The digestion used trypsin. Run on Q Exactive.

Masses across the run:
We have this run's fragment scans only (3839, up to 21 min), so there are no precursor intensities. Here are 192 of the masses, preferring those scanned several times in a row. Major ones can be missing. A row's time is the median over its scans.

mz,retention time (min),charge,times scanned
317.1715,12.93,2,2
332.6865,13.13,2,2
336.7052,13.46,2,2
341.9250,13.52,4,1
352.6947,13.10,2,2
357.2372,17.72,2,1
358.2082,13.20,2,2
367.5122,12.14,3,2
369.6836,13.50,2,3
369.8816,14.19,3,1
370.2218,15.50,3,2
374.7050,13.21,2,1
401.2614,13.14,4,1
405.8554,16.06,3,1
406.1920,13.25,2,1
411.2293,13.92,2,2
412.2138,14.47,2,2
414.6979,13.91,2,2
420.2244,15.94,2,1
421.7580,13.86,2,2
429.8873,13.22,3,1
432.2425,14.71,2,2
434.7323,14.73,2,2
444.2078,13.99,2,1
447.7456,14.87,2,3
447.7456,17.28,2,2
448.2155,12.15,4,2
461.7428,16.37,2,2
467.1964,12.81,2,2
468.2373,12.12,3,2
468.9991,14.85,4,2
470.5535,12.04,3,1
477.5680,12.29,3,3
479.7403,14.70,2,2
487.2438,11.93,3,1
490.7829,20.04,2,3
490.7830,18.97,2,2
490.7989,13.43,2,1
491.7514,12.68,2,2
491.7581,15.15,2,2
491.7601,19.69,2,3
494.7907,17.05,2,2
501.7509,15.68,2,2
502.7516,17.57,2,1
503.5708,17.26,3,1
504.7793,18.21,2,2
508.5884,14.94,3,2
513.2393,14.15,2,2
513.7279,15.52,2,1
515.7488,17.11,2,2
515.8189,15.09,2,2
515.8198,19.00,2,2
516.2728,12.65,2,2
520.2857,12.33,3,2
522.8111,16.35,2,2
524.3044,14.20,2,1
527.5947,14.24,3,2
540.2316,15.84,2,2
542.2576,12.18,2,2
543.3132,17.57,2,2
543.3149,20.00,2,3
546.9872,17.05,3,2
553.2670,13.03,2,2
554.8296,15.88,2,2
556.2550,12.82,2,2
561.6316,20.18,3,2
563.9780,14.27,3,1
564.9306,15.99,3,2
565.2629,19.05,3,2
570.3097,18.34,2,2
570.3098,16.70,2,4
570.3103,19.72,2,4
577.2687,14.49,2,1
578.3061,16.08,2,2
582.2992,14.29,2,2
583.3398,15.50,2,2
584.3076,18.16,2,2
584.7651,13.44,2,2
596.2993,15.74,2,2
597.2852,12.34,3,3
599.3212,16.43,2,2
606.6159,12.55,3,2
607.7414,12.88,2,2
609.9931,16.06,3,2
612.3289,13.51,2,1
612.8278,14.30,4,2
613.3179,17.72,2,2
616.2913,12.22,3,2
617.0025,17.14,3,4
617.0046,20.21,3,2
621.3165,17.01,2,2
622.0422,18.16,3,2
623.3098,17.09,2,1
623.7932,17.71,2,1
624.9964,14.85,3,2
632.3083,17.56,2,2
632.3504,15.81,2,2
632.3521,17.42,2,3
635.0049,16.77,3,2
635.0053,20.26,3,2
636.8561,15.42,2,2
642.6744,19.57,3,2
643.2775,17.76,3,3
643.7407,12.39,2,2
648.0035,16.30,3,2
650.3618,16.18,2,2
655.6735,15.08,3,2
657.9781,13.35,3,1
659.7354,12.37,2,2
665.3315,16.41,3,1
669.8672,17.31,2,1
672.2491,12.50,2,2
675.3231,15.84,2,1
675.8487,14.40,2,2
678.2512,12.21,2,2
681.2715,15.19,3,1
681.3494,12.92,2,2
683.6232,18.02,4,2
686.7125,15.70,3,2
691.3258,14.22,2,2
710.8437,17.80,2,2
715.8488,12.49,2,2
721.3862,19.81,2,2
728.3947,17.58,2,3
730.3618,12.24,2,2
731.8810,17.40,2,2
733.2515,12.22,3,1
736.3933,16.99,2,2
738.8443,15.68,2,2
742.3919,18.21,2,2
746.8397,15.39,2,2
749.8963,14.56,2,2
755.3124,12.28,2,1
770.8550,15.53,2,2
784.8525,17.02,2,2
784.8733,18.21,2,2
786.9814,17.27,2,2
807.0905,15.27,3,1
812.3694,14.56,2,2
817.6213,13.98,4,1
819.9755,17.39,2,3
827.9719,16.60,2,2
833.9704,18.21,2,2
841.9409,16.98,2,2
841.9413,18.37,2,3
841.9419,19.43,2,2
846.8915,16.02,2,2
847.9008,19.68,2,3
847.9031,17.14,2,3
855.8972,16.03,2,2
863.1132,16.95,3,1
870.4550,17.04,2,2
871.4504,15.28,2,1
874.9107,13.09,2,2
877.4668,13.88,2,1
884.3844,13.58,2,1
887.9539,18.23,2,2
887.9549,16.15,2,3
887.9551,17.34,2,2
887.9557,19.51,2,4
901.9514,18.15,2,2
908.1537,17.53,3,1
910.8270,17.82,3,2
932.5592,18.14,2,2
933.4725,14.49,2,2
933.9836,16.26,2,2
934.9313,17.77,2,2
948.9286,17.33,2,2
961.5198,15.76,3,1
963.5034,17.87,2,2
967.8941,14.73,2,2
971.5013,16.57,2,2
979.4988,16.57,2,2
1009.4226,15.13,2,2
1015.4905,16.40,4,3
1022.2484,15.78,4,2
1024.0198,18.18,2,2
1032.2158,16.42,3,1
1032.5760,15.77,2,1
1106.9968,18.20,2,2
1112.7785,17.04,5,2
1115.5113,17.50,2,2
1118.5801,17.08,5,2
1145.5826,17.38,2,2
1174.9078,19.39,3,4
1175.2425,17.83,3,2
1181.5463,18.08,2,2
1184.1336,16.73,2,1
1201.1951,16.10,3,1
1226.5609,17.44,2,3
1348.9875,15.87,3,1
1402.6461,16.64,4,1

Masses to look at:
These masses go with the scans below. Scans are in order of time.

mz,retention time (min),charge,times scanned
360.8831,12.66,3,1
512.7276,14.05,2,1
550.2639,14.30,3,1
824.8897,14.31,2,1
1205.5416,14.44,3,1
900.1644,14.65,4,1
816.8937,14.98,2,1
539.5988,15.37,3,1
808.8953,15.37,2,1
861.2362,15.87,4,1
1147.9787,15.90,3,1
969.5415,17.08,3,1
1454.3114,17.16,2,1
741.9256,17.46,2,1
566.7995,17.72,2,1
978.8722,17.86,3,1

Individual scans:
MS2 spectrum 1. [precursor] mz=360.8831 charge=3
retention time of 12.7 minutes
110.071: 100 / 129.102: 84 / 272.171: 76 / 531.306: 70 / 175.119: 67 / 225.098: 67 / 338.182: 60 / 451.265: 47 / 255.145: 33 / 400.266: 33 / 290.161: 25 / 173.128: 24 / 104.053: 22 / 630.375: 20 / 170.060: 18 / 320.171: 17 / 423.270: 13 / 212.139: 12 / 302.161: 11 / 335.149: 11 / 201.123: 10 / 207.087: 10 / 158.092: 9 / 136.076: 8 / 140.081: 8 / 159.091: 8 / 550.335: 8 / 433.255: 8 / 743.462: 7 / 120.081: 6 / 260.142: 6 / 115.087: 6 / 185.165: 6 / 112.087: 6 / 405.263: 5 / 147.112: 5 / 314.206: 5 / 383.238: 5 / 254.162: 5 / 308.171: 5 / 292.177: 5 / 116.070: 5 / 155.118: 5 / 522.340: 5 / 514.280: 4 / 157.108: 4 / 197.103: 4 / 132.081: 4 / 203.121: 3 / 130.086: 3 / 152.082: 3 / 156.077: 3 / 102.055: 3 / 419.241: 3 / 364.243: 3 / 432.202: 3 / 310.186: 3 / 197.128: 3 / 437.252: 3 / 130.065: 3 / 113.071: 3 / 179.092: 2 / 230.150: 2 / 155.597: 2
Matched peaks:
175.119: y1 +R
272.171: y2 +P
400.266: y3 +K
531.306: y4 +M
630.375: y5 +V
743.462: y6 +I
225.098: b2 +HS
338.182: b3 +I
451.265: b4 +I
550.335: b5 +V
157.108: y1-H2O
158.092: y1-NH3
254.162: y2-H2O
255.145: y2-NH3
383.238: y3-NH3
514.280: y4-NH3
207.087: b2-H2O
320.171: b3-H2O
433.255: b4-H2O
197.103: a2
310.186: a3
423.270: a4
522.340: a5
173.128: internal SI-CO
201.123: internal SI
260.142: internal MK
314.206: internal SII
104.053: imm M
110.071: imm H
112.087: imm R-NH3
Match: HSIIVMKPR (0.99)

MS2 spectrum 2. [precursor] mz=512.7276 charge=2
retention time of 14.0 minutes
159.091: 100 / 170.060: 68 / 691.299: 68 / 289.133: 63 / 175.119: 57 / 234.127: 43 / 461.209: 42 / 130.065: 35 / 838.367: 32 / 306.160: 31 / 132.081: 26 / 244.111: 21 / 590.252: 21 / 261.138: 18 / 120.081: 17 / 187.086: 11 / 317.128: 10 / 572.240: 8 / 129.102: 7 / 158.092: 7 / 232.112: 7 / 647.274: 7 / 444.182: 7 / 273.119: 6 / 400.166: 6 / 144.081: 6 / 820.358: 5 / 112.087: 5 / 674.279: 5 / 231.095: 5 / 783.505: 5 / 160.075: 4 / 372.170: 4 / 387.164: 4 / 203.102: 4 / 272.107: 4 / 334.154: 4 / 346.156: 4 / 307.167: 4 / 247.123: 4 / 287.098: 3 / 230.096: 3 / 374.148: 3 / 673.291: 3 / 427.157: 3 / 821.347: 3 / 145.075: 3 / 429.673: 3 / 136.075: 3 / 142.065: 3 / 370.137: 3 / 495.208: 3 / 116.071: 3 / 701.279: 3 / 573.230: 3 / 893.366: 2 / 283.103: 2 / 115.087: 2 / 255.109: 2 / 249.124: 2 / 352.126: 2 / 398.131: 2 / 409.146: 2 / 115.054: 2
Matched peaks:
175.119: y1 +R
461.209: y4 +GND
590.252: y5 +E
691.299: y6 +T
346.156: y6^2
838.367: y7 +F
334.154: b2 +WF
158.092: y1-NH3
273.119: y2-NH3
387.164: y3-NH3
444.182: y4-NH3
572.240: y5-H2O
573.230: y5-NH3
673.291: y6-H2O
674.279: y6-NH3
820.358: y7-H2O
821.347: y7-NH3
306.160: a2
203.102: internal TE-CO
231.095: internal TE
249.124: internal FT
287.098: internal GND
112.087: imm R-NH3
120.081: imm F
159.091: imm W
Match: WFTEGNDR (0.99)

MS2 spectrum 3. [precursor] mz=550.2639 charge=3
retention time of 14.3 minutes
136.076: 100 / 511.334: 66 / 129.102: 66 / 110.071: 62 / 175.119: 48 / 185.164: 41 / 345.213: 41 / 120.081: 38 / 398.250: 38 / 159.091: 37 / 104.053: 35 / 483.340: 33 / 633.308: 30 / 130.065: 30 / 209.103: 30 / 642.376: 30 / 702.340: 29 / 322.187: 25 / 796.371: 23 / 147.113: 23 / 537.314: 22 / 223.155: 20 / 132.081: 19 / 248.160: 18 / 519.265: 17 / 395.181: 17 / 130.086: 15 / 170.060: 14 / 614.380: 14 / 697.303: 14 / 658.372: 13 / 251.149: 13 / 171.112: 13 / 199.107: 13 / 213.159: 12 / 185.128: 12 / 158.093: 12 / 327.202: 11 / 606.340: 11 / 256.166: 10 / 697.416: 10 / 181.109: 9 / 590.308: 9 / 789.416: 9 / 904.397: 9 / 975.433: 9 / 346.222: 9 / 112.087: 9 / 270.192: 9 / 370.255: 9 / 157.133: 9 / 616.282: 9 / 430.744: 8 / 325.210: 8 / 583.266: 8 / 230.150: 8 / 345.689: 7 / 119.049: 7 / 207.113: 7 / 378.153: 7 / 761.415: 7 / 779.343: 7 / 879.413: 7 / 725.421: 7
Matched peaks:
175.119: y1 +R
322.187: y2 +F
583.266: y4 +NM[Oxidation]
697.303: y5 +N
270.192: b2 +RL
398.250: b3 +Q
511.334: b4 +L
642.376: b5 +M
789.416: b6 +M[Oxidation]
158.093: y1-NH3
519.265: y4-CH4SO
633.308: y5-CH4SO
796.371: y6-CH4SO
370.255: a3
483.340: a4
614.380: a5
761.415: a6
104.053: imm M
112.087: imm R-NH3
120.081: imm F
136.076: imm Y
Match: RLQLMM[Oxidation]YNNM[Oxidation]FR (0.75); else RLQLM[Oxidation]MYNNM[Oxidation]FR (0.20)

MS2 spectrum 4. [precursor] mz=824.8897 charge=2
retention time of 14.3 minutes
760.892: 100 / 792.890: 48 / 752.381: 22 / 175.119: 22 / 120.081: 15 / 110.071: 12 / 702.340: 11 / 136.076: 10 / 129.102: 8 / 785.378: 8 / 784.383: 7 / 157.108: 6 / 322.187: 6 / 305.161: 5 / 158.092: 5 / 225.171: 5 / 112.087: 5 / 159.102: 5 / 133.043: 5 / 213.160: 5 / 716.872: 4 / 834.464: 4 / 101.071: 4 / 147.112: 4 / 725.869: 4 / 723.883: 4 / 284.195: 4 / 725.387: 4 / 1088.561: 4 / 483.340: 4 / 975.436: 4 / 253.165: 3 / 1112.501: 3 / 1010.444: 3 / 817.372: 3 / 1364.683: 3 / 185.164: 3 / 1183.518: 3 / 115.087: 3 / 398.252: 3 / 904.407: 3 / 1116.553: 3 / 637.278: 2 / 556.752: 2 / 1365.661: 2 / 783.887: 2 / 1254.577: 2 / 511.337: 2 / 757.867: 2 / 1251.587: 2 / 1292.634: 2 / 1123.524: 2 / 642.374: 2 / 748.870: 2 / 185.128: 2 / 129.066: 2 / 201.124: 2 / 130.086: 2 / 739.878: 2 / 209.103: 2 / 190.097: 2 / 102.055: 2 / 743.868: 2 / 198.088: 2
Matched peaks:
175.119: y1 +R
322.187: y2 +F
398.252: b3 +RLQ
511.337: b4 +L
642.374: b5 +M
157.108: y1-H2O
158.092: y1-NH3
305.161: y2-NH3
253.165: b2-NH3
1116.553: b9-CH4SO
483.340: a4
792.890: parent-CH4SO^2
101.071: imm Q
112.087: imm R-NH3
120.081: imm F
136.076: imm Y
Match: RLQLMM[Oxidation]YNNM[Oxidation]FR (0.65); else RLQLM[Oxidation]M[Oxidation]YNNMFR (0.20); else other (0.15)

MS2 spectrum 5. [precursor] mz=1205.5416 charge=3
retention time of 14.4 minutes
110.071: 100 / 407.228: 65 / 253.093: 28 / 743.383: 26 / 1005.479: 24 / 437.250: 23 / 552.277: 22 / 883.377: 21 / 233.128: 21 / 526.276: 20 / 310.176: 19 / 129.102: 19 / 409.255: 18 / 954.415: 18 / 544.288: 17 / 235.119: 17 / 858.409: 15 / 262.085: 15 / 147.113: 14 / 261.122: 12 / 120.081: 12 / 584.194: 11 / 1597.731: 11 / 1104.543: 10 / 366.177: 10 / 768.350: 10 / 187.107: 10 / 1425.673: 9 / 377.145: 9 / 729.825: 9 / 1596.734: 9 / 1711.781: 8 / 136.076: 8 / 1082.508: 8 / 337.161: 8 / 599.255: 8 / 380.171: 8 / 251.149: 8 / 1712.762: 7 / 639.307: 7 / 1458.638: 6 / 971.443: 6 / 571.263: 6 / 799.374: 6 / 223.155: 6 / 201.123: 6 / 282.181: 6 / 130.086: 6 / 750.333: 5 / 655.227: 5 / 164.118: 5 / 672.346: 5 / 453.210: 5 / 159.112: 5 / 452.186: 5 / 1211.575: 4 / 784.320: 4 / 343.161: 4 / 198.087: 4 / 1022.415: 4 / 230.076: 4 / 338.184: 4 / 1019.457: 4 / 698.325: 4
Matched peaks:
147.113: y1 +K
310.176: y2 +Y
407.228: y3 +P
544.288: y4 +H
672.346: y5 +Q
743.383: y6 +A
858.409: y7 +D
1005.479: y8 +F
1104.543: y9 +V
1425.673: y12 +GYT
1597.731: y14 +GN[Deamidated]
799.374: y14^2
1711.781: y15 +N
187.107: b2 +VS
437.250: b4 +IH
552.277: b5 +D
639.307: b6 +S
768.350: b7 +E
883.377: b8 +D
954.415: b9 +A
1082.508: b10 +K
1458.638: b13 +FND
729.825: b13^2
129.102: y1-H2O
130.086: y1-NH3
526.276: y4-H2O
282.181: b3-H2O
1211.575: b11-H2O
159.112: a2
409.255: a4
201.123: internal SI
223.155: internal IH-CO
230.076: internal ND
233.128: internal PY-CO
235.119: internal HP
251.149: internal IH
253.093: internal HD
261.122: internal PY
262.085: internal NM[Oxidation]
337.161: internal AQH
338.184: internal SIH
343.161: internal NDI
366.177: internal IHD
377.145: internal FND
452.186: internal DAQH
453.210: internal SIHD
110.071: imm H
120.081: imm F
136.076: imm Y
Match: VSIHDSEDAKFNDINM[Oxidation]ANGN[Deamidated]GYTVFDAQHPYK (0.60); else VSIHDSEDAKFNDINM[Oxidation]AN[Deamidated]GNGYTVFDAQHPYK (0.30)

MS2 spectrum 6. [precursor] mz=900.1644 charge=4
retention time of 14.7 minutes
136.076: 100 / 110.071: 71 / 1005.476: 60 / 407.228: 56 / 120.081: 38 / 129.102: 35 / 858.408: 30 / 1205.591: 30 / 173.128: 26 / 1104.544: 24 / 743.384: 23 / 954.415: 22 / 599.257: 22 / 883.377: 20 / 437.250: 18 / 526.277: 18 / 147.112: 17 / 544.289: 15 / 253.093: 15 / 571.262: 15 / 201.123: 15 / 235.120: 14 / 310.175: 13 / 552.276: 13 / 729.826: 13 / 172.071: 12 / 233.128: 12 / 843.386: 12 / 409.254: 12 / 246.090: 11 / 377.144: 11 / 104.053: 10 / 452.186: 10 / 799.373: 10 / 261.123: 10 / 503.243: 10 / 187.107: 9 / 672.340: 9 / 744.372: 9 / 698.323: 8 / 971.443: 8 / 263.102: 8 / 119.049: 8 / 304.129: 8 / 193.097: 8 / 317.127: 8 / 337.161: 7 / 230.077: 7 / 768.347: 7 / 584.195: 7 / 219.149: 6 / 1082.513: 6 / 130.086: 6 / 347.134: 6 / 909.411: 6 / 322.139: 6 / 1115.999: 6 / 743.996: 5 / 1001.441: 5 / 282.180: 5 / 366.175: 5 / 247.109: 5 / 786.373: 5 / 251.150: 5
Matched peaks:
147.112: y1 +K
310.175: y2 +Y
407.228: y3 +P
544.289: y4 +H
672.340: y5 +Q
743.384: y6 +A
858.408: y7 +D
1005.476: y8 +F
503.243: y8^2
1104.544: y9 +V
1205.591: y10 +T
187.107: b2 +VS
437.250: b4 +IH
552.276: b5 +D
768.347: b7 +SE
883.377: b8 +D
954.415: b9 +A
1082.513: b10 +K
729.826: b13^2 +FND
786.373: b14^2 +I
843.386: b15^2 +N
1001.441: b18^2 +MAN
743.996: b21^3 +GNG
129.102: y1-H2O
130.086: y1-NH3
526.277: y4-H2O
282.180: b3-H2O
409.254: a4
172.071: internal NG
173.128: internal SI-CO
201.123: internal SI
230.077: internal ND
233.128: internal PY-CO
235.120: internal HP
246.090: internal NM
251.150: internal IH
253.093: internal HD
261.123: internal PY
263.102: internal FD
304.129: internal GYT-H2O
317.127: internal NMA
322.139: internal GYT
337.161: internal AQH
366.175: internal IHD
377.144: internal FND
452.186: internal DAQH
104.053: imm M
110.071: imm H
120.081: imm F
136.076: imm Y
Match: VSIHDSEDAKFNDINMANGNGYTVFDAQHPYK (0.99)

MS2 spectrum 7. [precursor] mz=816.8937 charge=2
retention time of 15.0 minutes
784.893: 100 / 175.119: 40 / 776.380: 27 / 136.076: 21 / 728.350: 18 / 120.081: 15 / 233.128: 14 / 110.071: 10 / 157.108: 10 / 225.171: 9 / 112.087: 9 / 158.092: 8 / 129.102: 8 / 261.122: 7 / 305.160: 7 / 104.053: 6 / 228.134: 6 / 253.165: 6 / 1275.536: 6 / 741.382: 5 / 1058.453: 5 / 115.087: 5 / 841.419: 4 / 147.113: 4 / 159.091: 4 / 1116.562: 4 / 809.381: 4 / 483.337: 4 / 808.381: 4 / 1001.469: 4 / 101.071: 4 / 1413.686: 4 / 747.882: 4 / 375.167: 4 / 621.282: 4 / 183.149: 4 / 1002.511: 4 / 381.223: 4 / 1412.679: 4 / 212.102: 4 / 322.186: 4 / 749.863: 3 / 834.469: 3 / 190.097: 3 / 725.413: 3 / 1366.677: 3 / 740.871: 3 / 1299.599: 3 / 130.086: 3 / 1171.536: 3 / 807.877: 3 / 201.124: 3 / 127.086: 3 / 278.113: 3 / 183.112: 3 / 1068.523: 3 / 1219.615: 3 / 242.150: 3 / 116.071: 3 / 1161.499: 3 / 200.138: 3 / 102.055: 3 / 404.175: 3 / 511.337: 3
Matched peaks:
175.119: y1 +R
322.186: y2 +F
511.337: b4
157.108: y1-H2O
158.092: y1-NH3
305.160: y2-NH3
1058.453: y8-CH4SO
1171.536: y9-CH4SO
1299.599: y10-CH4SO
1412.679: y11-CH4SO
253.165: b2-NH3
381.223: b3-NH3
725.413: b6-CH4SO
1116.562: b9-CH4SO
483.337: a4
784.893: parent-CH4SO^2
807.877: parent-H2O^2
808.381: parent-NH3^2
101.071: imm Q
104.053: imm M
112.087: imm R-NH3
120.081: imm F
136.076: imm Y
1413.686: y11-CH4SO iso1
Match: RLQLMM[Oxidation]YNNMFR (0.55); else RLQLM[Oxidation]MYNNMFR (0.30); else other (0.15)

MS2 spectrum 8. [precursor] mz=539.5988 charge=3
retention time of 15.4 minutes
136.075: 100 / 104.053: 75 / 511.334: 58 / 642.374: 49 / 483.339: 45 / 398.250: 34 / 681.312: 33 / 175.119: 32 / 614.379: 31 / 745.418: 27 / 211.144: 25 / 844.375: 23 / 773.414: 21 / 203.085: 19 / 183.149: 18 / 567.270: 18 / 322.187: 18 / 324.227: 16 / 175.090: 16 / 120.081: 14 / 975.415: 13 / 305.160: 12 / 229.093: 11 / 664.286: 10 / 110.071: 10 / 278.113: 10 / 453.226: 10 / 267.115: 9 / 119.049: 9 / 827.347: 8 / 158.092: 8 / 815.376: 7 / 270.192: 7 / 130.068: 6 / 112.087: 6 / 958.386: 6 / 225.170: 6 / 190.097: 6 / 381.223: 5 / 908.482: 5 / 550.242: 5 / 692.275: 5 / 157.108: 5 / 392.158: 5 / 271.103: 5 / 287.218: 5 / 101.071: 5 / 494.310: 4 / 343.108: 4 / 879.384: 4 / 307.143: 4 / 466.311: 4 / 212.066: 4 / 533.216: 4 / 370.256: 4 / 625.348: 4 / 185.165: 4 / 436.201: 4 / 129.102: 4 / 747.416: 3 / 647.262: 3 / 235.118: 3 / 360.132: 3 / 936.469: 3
Matched peaks:
175.119: y1 +R
322.187: y2 +F
453.226: y3 +M
567.270: y4 +N
681.312: y5 +N
844.375: y6 +Y
975.415: y7 +M
270.192: b2 +RL
398.250: b3 +Q
511.334: b4 +L
642.374: b5 +M
773.414: b6 +M
936.469: b7 +Y
157.108: y1-H2O
158.092: y1-NH3
305.160: y2-NH3
436.201: y3-NH3
550.242: y4-NH3
664.286: y5-NH3
827.347: y6-NH3
958.386: y7-NH3
381.223: b3-NH3
494.310: b4-NH3
625.348: b5-NH3
370.256: a3
483.339: a4
614.379: a5
745.418: a6
908.482: a7
229.093: internal NN
278.113: internal YN
360.132: internal NNM
392.158: internal YNN
101.071: imm Q
104.053: imm M
112.087: imm R-NH3
120.081: imm F
136.075: imm Y
Match: RLQLMMYNNMFR (0.99)

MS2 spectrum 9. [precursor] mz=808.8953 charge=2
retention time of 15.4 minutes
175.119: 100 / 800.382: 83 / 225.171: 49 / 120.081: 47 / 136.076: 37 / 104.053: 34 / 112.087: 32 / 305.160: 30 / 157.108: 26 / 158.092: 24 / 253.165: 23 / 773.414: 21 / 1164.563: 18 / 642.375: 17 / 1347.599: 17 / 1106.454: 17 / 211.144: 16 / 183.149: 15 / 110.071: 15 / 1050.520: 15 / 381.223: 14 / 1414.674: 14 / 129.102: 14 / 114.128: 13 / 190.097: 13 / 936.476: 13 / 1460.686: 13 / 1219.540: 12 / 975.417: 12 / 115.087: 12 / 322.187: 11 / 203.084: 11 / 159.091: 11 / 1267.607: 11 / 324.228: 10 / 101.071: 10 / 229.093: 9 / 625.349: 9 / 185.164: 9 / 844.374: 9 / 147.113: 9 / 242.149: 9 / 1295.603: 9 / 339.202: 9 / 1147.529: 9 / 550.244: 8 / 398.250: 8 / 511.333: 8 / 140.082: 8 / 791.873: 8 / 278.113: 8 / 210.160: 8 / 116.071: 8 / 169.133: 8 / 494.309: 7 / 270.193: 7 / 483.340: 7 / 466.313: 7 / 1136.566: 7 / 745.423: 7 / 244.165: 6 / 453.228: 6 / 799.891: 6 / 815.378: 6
Same neutral mass as scan 8, in a different charge state and at about the same time. Recurring here: scan 8's b5, b6, b7, y1, y2, y3, y6 and y7.
Matched peaks:
175.119: y1 +R
322.187: y2 +F
453.228: y3 +M
844.374: y6 +YNN
975.417: y7 +M
1106.454: y8 +M
1219.540: y9 +L
1347.599: y10 +Q
1460.686: y11 +L
270.193: b2 +RL
398.250: b3 +Q
511.333: b4 +L
642.375: b5 +M
773.414: b6 +M
936.476: b7 +Y
1050.520: b8 +N
1164.563: b9 +N
1295.603: b10 +M
157.108: y1-H2O
158.092: y1-NH3
305.160: y2-NH3
550.244: y4-NH3
253.165: b2-NH3
381.223: b3-NH3
494.309: b4-NH3
625.349: b5-NH3
1147.529: b9-NH3
483.340: a4
745.423: a6
1136.566: a9
1267.607: a10
799.891: parent-H2O^2
800.382: parent-NH3^2
229.093: internal NN
242.149: internal LQ
278.113: internal YN
101.071: imm Q
104.053: imm M
112.087: imm R-NH3
120.081: imm F
136.076: imm Y
Match: RLQLMMYNNMFR (0.99)

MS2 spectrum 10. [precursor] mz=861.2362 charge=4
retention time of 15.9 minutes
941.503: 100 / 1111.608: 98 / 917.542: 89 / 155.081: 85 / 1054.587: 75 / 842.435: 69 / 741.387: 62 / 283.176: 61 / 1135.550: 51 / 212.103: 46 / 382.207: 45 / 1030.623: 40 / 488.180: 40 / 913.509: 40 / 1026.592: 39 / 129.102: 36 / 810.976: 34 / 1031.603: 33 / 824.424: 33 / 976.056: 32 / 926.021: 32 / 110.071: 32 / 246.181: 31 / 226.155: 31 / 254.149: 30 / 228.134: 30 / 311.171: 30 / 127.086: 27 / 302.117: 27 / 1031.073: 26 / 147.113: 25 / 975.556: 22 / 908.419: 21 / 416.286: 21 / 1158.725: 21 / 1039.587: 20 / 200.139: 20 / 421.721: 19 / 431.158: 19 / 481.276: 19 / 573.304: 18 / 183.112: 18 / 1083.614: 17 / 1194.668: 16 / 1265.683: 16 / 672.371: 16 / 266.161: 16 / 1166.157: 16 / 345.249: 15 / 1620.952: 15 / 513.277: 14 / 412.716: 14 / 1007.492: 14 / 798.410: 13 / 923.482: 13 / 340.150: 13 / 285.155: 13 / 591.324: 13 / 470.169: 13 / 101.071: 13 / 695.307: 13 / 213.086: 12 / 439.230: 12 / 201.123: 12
Matched peaks:
147.113: y1 +K
246.181: y2 +V
345.249: y3 +V
416.286: y4 +A
917.542: y8
1030.623: y9 +L
1158.725: y10 +K
1620.952: y14
810.976: y14^2
926.021: y16^2 +TE
975.556: y17^2 +V
1039.587: y18^2 +Q
1166.157: y21^2 +PGV
1194.668: y22^2 +G
513.277: b4
741.387: b6 +LD
842.435: b7 +T
421.721: b7^2
941.503: b8 +V
1054.587: b9 +L
1111.608: b10 +G
1265.683: b12 +PG
129.102: y1-H2O
1031.073: y18-NH3^2
127.086: b2-NH3^2
824.424: b7-H2O
412.716: b7-H2O^2
913.509: a8
1026.592: a9
1083.614: a10
155.081: internal GP
183.112: internal TV-H2O
200.139: internal VQ-CO
201.123: internal TV
212.103: internal GPG
213.086: internal PD
228.134: internal VQ
254.149: internal PGV
266.161: internal HK
285.155: internal GVQ
311.171: internal GPGV
382.207: internal PGVQ
481.276: internal PGVQV
573.304: internal PYLQA
591.324: internal PDLHK
672.371: internal PYLQAV
101.071: imm Q
110.071: imm H
976.056: y17^2 iso1
Match: LRNELDTVLGPGVQVTEPDLHKLPYLQAVVK (0.50); else LRNEIDTVLGPGVQVTEPDLHKLPYLQAVVK (0.50)

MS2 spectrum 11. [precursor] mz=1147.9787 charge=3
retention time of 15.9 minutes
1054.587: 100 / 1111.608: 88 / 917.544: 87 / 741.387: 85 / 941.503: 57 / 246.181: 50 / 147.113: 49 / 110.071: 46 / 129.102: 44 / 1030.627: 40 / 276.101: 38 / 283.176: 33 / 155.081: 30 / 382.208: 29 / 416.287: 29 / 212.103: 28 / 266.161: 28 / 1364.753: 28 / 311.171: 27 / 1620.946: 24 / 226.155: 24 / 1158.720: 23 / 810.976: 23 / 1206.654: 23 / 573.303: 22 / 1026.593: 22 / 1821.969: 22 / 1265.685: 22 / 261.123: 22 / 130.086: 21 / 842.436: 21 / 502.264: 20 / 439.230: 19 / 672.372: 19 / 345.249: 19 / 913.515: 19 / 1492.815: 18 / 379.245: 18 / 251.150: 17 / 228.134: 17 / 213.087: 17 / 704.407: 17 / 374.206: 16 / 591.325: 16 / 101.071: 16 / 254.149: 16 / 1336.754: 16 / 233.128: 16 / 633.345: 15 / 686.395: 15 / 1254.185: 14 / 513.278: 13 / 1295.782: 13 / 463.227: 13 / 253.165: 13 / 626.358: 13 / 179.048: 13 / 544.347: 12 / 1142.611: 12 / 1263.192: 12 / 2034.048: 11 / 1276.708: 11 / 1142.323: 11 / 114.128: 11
Matched peaks:
147.113: y1 +K
246.181: y2 +V
345.249: y3 +V
416.287: y4 +A
544.347: y5 +Q
917.544: y8 +PYL
1030.627: y9 +L
1158.720: y10 +K
1295.782: y11 +H
1620.946: y14 +PDL
810.976: y14^2
513.278: b4
626.358: b5 +L
741.387: b6 +D
842.436: b7 +T
941.503: b8 +V
1054.587: b9 +L
1111.608: b10 +G
1265.685: b12 +PG
633.345: b12^2
1364.753: b13 +V
1492.815: b14 +Q
1821.969: b17 +VTE
2034.048: b19 +PD
1206.654: b22^2 +LHK
1263.192: b23^2 +L
129.102: y1-H2O
130.086: y1-NH3
253.165: b2-NH3
1254.185: b23-H2O^2
913.515: a8
1026.593: a9
1336.754: a13
155.081: internal GP
212.103: internal GPG
213.087: internal PD
228.134: internal VQ
233.128: internal PY-CO
251.150: internal LH
254.149: internal PGV
261.123: internal PY
266.161: internal HK
311.171: internal GPGV
374.206: internal LPY
379.245: internal LHK
382.208: internal PGVQ
463.227: internal PDLH
502.264: internal PYLQ
573.303: internal PYLQA
591.325: internal PDLHK
672.372: internal PYLQAV
704.407: internal PDLHKL
101.071: imm Q
110.071: imm H
Match: LRNELDTVLGPGVQVTEPDLHKLPYLQAVVK (0.50); else LRNEIDTVLGPGVQVTEPDLHKLPYLQAVVK (0.50)

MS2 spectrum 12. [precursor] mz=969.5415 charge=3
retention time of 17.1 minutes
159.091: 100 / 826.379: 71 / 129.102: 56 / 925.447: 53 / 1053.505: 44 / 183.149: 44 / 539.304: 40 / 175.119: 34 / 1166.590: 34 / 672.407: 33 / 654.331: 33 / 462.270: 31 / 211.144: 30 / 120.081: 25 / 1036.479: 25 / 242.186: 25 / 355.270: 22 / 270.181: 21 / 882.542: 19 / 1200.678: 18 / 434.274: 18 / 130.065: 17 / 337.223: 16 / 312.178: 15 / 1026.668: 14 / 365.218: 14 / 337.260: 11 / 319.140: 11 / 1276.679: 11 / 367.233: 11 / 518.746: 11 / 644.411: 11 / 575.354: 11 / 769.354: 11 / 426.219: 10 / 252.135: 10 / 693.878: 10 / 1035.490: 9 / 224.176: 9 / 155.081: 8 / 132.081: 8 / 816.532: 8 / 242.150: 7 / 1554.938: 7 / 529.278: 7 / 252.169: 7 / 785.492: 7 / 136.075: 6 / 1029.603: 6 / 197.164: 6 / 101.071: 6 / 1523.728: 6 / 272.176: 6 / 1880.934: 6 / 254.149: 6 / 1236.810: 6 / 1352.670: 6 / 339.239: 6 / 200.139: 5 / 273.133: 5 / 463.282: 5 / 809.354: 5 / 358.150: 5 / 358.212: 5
Matched peaks:
175.119: y1 +R
312.178: y2 +H
426.219: y3 +N
539.304: y4 +L
654.331: y5 +D
769.354: y6 +D
826.379: y7 +G
925.447: y8 +V
1053.505: y9 +Q
1166.590: y10 +L
1352.670: y11 +W
1523.728: y13 +GN
1880.934: y16 +PIF
1276.679: y23^2
242.186: b2 +LK
355.270: b3 +L
816.532: b8
1026.668: b10 +PI
1236.810: b12 +PI
1554.938: b15 +FGN
809.354: y7-NH3
1035.490: y9-H2O
1036.479: y9-NH3
518.746: y9-NH3^2
224.176: b2-H2O
337.260: b3-H2O
155.081: internal PG
183.149: internal LP-CO
211.144: internal LP
242.150: internal LQ
252.135: internal PPG
319.140: internal FGN
339.239: internal KLP
358.150: internal GNW
358.212: internal PIF
365.218: internal LPPG
462.270: internal PPGPI
529.278: internal PIFGN
575.354: internal PGPIPI
101.071: imm Q
120.081: imm F
159.091: imm W
Match: LKLPPGPIPIPIFGNWLQVGDDLNHR (0.98)

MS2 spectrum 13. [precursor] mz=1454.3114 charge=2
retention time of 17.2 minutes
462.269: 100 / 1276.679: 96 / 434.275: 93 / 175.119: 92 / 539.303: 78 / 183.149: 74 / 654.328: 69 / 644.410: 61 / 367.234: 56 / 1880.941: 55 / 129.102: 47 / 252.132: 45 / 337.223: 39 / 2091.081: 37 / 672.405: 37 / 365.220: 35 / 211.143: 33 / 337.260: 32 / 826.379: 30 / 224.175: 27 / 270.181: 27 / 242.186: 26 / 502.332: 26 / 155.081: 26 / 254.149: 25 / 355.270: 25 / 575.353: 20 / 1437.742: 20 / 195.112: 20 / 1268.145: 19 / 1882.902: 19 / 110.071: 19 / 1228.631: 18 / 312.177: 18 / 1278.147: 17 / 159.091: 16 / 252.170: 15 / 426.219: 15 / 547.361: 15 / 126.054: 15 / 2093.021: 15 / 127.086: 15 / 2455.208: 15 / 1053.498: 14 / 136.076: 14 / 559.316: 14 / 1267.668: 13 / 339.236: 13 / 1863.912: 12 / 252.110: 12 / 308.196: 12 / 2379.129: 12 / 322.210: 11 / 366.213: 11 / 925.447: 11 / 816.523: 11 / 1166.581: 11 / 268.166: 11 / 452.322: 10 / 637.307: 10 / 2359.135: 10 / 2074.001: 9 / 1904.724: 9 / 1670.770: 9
Matched peaks:
175.119: y1 +R
312.177: y2 +H
426.219: y3 +N
539.303: y4 +L
654.328: y5 +D
826.379: y7 +GD
925.447: y8 +V
1053.498: y9 +Q
1166.581: y10 +L
1880.941: y16
2091.081: y18 +PI
1276.679: y23^2
242.186: b2 +LK
355.270: b3 +L
452.322: b4 +P
816.523: b8
637.307: y5-NH3
1863.912: y16-NH3
1267.668: y23-H2O^2
1268.145: y23-NH3^2
224.175: b2-H2O
337.260: b3-H2O
127.086: internal PG-CO
155.081: internal PG
183.149: internal LP-CO
195.112: internal PP
211.143: internal LP
252.110: internal NH
252.132: internal PPG
268.166: internal GPI
308.196: internal LPP
339.236: internal KLP
365.220: internal LPPG
462.269: internal PPGPI
575.353: internal PGPIPI
110.071: imm H
159.091: imm W
Match: LKLPPGPIPIPIFGNWLQVGDDLNHR picked at isotope +1 (0.98)

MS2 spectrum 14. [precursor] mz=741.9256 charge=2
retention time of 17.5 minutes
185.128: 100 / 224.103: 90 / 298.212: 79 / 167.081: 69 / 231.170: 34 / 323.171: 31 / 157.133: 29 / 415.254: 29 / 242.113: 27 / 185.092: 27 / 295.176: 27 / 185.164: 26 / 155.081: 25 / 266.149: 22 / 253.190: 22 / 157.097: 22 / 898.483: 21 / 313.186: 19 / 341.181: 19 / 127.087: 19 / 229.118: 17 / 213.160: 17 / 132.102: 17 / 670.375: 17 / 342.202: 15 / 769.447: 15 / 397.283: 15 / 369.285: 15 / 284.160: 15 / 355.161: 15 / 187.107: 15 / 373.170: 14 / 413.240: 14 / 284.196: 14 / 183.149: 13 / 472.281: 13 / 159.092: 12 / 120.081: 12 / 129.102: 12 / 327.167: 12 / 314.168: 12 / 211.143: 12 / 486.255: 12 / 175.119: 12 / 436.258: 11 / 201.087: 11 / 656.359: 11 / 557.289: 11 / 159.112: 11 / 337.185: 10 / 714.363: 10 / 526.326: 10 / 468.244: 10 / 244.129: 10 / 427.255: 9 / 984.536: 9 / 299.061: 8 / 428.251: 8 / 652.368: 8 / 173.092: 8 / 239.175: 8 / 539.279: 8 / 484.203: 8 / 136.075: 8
Matched peaks:
132.102: y1 +L
231.170: y2 +V
415.254: y4 +PS
185.128: b2 +LA
298.212: b3 +L
397.283: b4 +V
526.326: b5 +E
670.375: b7 +SG
769.447: b8 +V
898.483: b9 +E
213.160: y2-H2O
652.368: b7-H2O
157.133: a2
369.285: a4
224.103: internal GPS-H2O
242.113: internal GPS
244.129: internal SGV
266.149: internal PSV-H2O
284.160: internal PSV
284.196: internal ALV
341.181: internal GPSV
342.202: internal LVE
373.170: internal VESG
413.240: internal ALVE
Match: LALVESGVELGPSVL (0.99)

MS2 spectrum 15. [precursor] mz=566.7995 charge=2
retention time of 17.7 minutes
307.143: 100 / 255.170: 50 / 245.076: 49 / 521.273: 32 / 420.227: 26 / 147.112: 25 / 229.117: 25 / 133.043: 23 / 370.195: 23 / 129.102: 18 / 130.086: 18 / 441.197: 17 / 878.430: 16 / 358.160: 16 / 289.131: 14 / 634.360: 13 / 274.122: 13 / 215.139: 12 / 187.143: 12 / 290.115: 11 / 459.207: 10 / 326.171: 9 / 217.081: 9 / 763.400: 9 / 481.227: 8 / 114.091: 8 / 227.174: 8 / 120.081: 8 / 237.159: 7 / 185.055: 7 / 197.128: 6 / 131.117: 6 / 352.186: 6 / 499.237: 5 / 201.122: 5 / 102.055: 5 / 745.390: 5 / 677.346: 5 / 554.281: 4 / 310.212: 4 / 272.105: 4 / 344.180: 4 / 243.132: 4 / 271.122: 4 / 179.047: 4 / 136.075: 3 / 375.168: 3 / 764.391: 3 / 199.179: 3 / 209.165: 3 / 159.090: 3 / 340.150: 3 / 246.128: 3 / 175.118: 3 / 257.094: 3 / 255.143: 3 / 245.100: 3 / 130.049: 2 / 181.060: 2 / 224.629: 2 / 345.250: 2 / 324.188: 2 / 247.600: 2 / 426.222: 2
Matched peaks:
147.112: y1 +K
307.143: y2 +C[Carbamidomethyl]
420.227: y3 +L
521.273: y4 +T
634.360: y5 +L
763.400: y6 +E
878.430: y7 +D
255.170: b2 +[Formyl]-IL
370.195: b3 +D
499.237: b4 +E
129.102: y1-H2O
130.086: y1-NH3
289.131: y2-H2O
290.115: y2-NH3
745.390: y6-H2O
237.159: b2-H2O
352.186: b3-H2O
481.227: b4-H2O
114.091: a1
227.174: a2
187.143: internal LT-CO
197.128: internal LT-H2O
201.122: internal LD-CO
215.139: internal LT
217.081: internal DE-CO
229.117: internal LD
243.132: internal EL
245.076: internal DE
246.128: internal LC[Carbamidomethyl]-CO
274.122: internal LC[Carbamidomethyl]
326.171: internal ELT-H2O
340.150: internal LDE-H2O
344.180: internal ELT
358.160: internal LDE
375.168: internal TLC[Carbamidomethyl]
459.207: internal DELT
102.055: imm E
133.043: imm C(cam)
Match: [Formyl]-ILDELTLC[Carbamidomethyl]K (0.85); else other (0.15)

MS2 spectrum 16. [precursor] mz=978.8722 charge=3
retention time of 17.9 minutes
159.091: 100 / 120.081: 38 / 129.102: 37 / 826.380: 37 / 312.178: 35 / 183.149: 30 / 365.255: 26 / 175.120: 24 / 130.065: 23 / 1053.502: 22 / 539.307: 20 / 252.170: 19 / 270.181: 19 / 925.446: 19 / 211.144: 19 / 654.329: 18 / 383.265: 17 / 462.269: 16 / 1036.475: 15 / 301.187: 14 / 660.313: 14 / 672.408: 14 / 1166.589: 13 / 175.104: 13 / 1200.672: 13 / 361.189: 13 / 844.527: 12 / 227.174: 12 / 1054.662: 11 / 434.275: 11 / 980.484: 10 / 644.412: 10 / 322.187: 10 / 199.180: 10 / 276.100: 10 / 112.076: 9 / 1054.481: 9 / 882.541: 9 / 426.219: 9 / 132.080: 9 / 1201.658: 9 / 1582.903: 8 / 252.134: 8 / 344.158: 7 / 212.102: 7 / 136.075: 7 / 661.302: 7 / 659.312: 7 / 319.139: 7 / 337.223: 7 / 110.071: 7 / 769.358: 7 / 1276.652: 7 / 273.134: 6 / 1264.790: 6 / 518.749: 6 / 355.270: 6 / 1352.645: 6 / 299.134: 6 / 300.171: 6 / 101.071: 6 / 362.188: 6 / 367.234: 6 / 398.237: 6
Against scan 12, this peptide measures about 27.99 Da heavier. The peaks in common include that scan's y3, y4, y5, y6, y7, y8, y9 and y10. Shifted by that mass: that scan's b2 to 270.181, b3 to 383.265, b8 to 844.527, b10 to 1054.662, b12 to 1264.790.
Matched peaks:
175.120: y1 +R
312.178: y2 +H
426.219: y3 +N
539.307: y4 +L
654.329: y5 +D
769.358: y6 +D
826.380: y7 +G
925.446: y8 +V
1053.502: y9 +Q
1166.589: y10 +L
270.181: b2 +[Formyl]-LK
383.265: b3 +L
844.527: b8
1054.662: b10 +PI
1264.790: b12 +PI
1036.475: y9-NH3
518.749: y9-NH3^2
252.170: b2-H2O
365.255: b3-H2O
355.270: a3
183.149: internal LP-CO
211.144: internal LP
252.134: internal PPG
300.171: internal WL
319.139: internal FGN
398.237: internal LQVG
462.269: internal PPGPI
101.071: imm Q
110.071: imm H
120.081: imm F
159.091: imm W
Match: [Formyl]-LKLPPGPIPIPIFGNWLQVGDDLNHR (0.85); else other (0.15)

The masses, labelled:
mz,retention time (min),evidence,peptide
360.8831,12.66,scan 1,HSIIVMKPR
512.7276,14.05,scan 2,WFTEGNDR
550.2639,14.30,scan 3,RLQLMM[Oxidation]YNNM[Oxidation]FR (site uncertain)
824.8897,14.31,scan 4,RLQLMM[Oxidation]YNNM[Oxidation]FR (site uncertain)
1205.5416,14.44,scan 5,VSIHDSEDAKFNDINM[Oxidation]ANGN[Deamidated]GYTVFDAQHPYK (uncertain)
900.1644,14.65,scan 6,VSIHDSEDAKFNDINMANGNGYTVFDAQHPYK
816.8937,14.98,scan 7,RLQLMM[Oxidation]YNNMFR (site uncertain)
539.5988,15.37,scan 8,RLQLMMYNNMFR
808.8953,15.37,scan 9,RLQLMMYNNMFR
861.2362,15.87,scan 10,LRNELDTVLGPGVQVTEPDLHKLPYLQAVVK (I or L uncertain)
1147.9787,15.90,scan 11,LRNELDTVLGPGVQVTEPDLHKLPYLQAVVK (I or L uncertain)
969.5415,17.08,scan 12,LKLPPGPIPIPIFGNWLQVGDDLNHR
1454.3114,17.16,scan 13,LKLPPGPIPIPIFGNWLQVGDDLNHR picked at isotope +1
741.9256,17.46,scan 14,LALVESGVELGPSVL
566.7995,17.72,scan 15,[Formyl]-ILDELTLC[Carbamidomethyl]K
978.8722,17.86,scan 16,[Formyl]-LKLPPGPIPIPIFGNWLQVGDDLNHR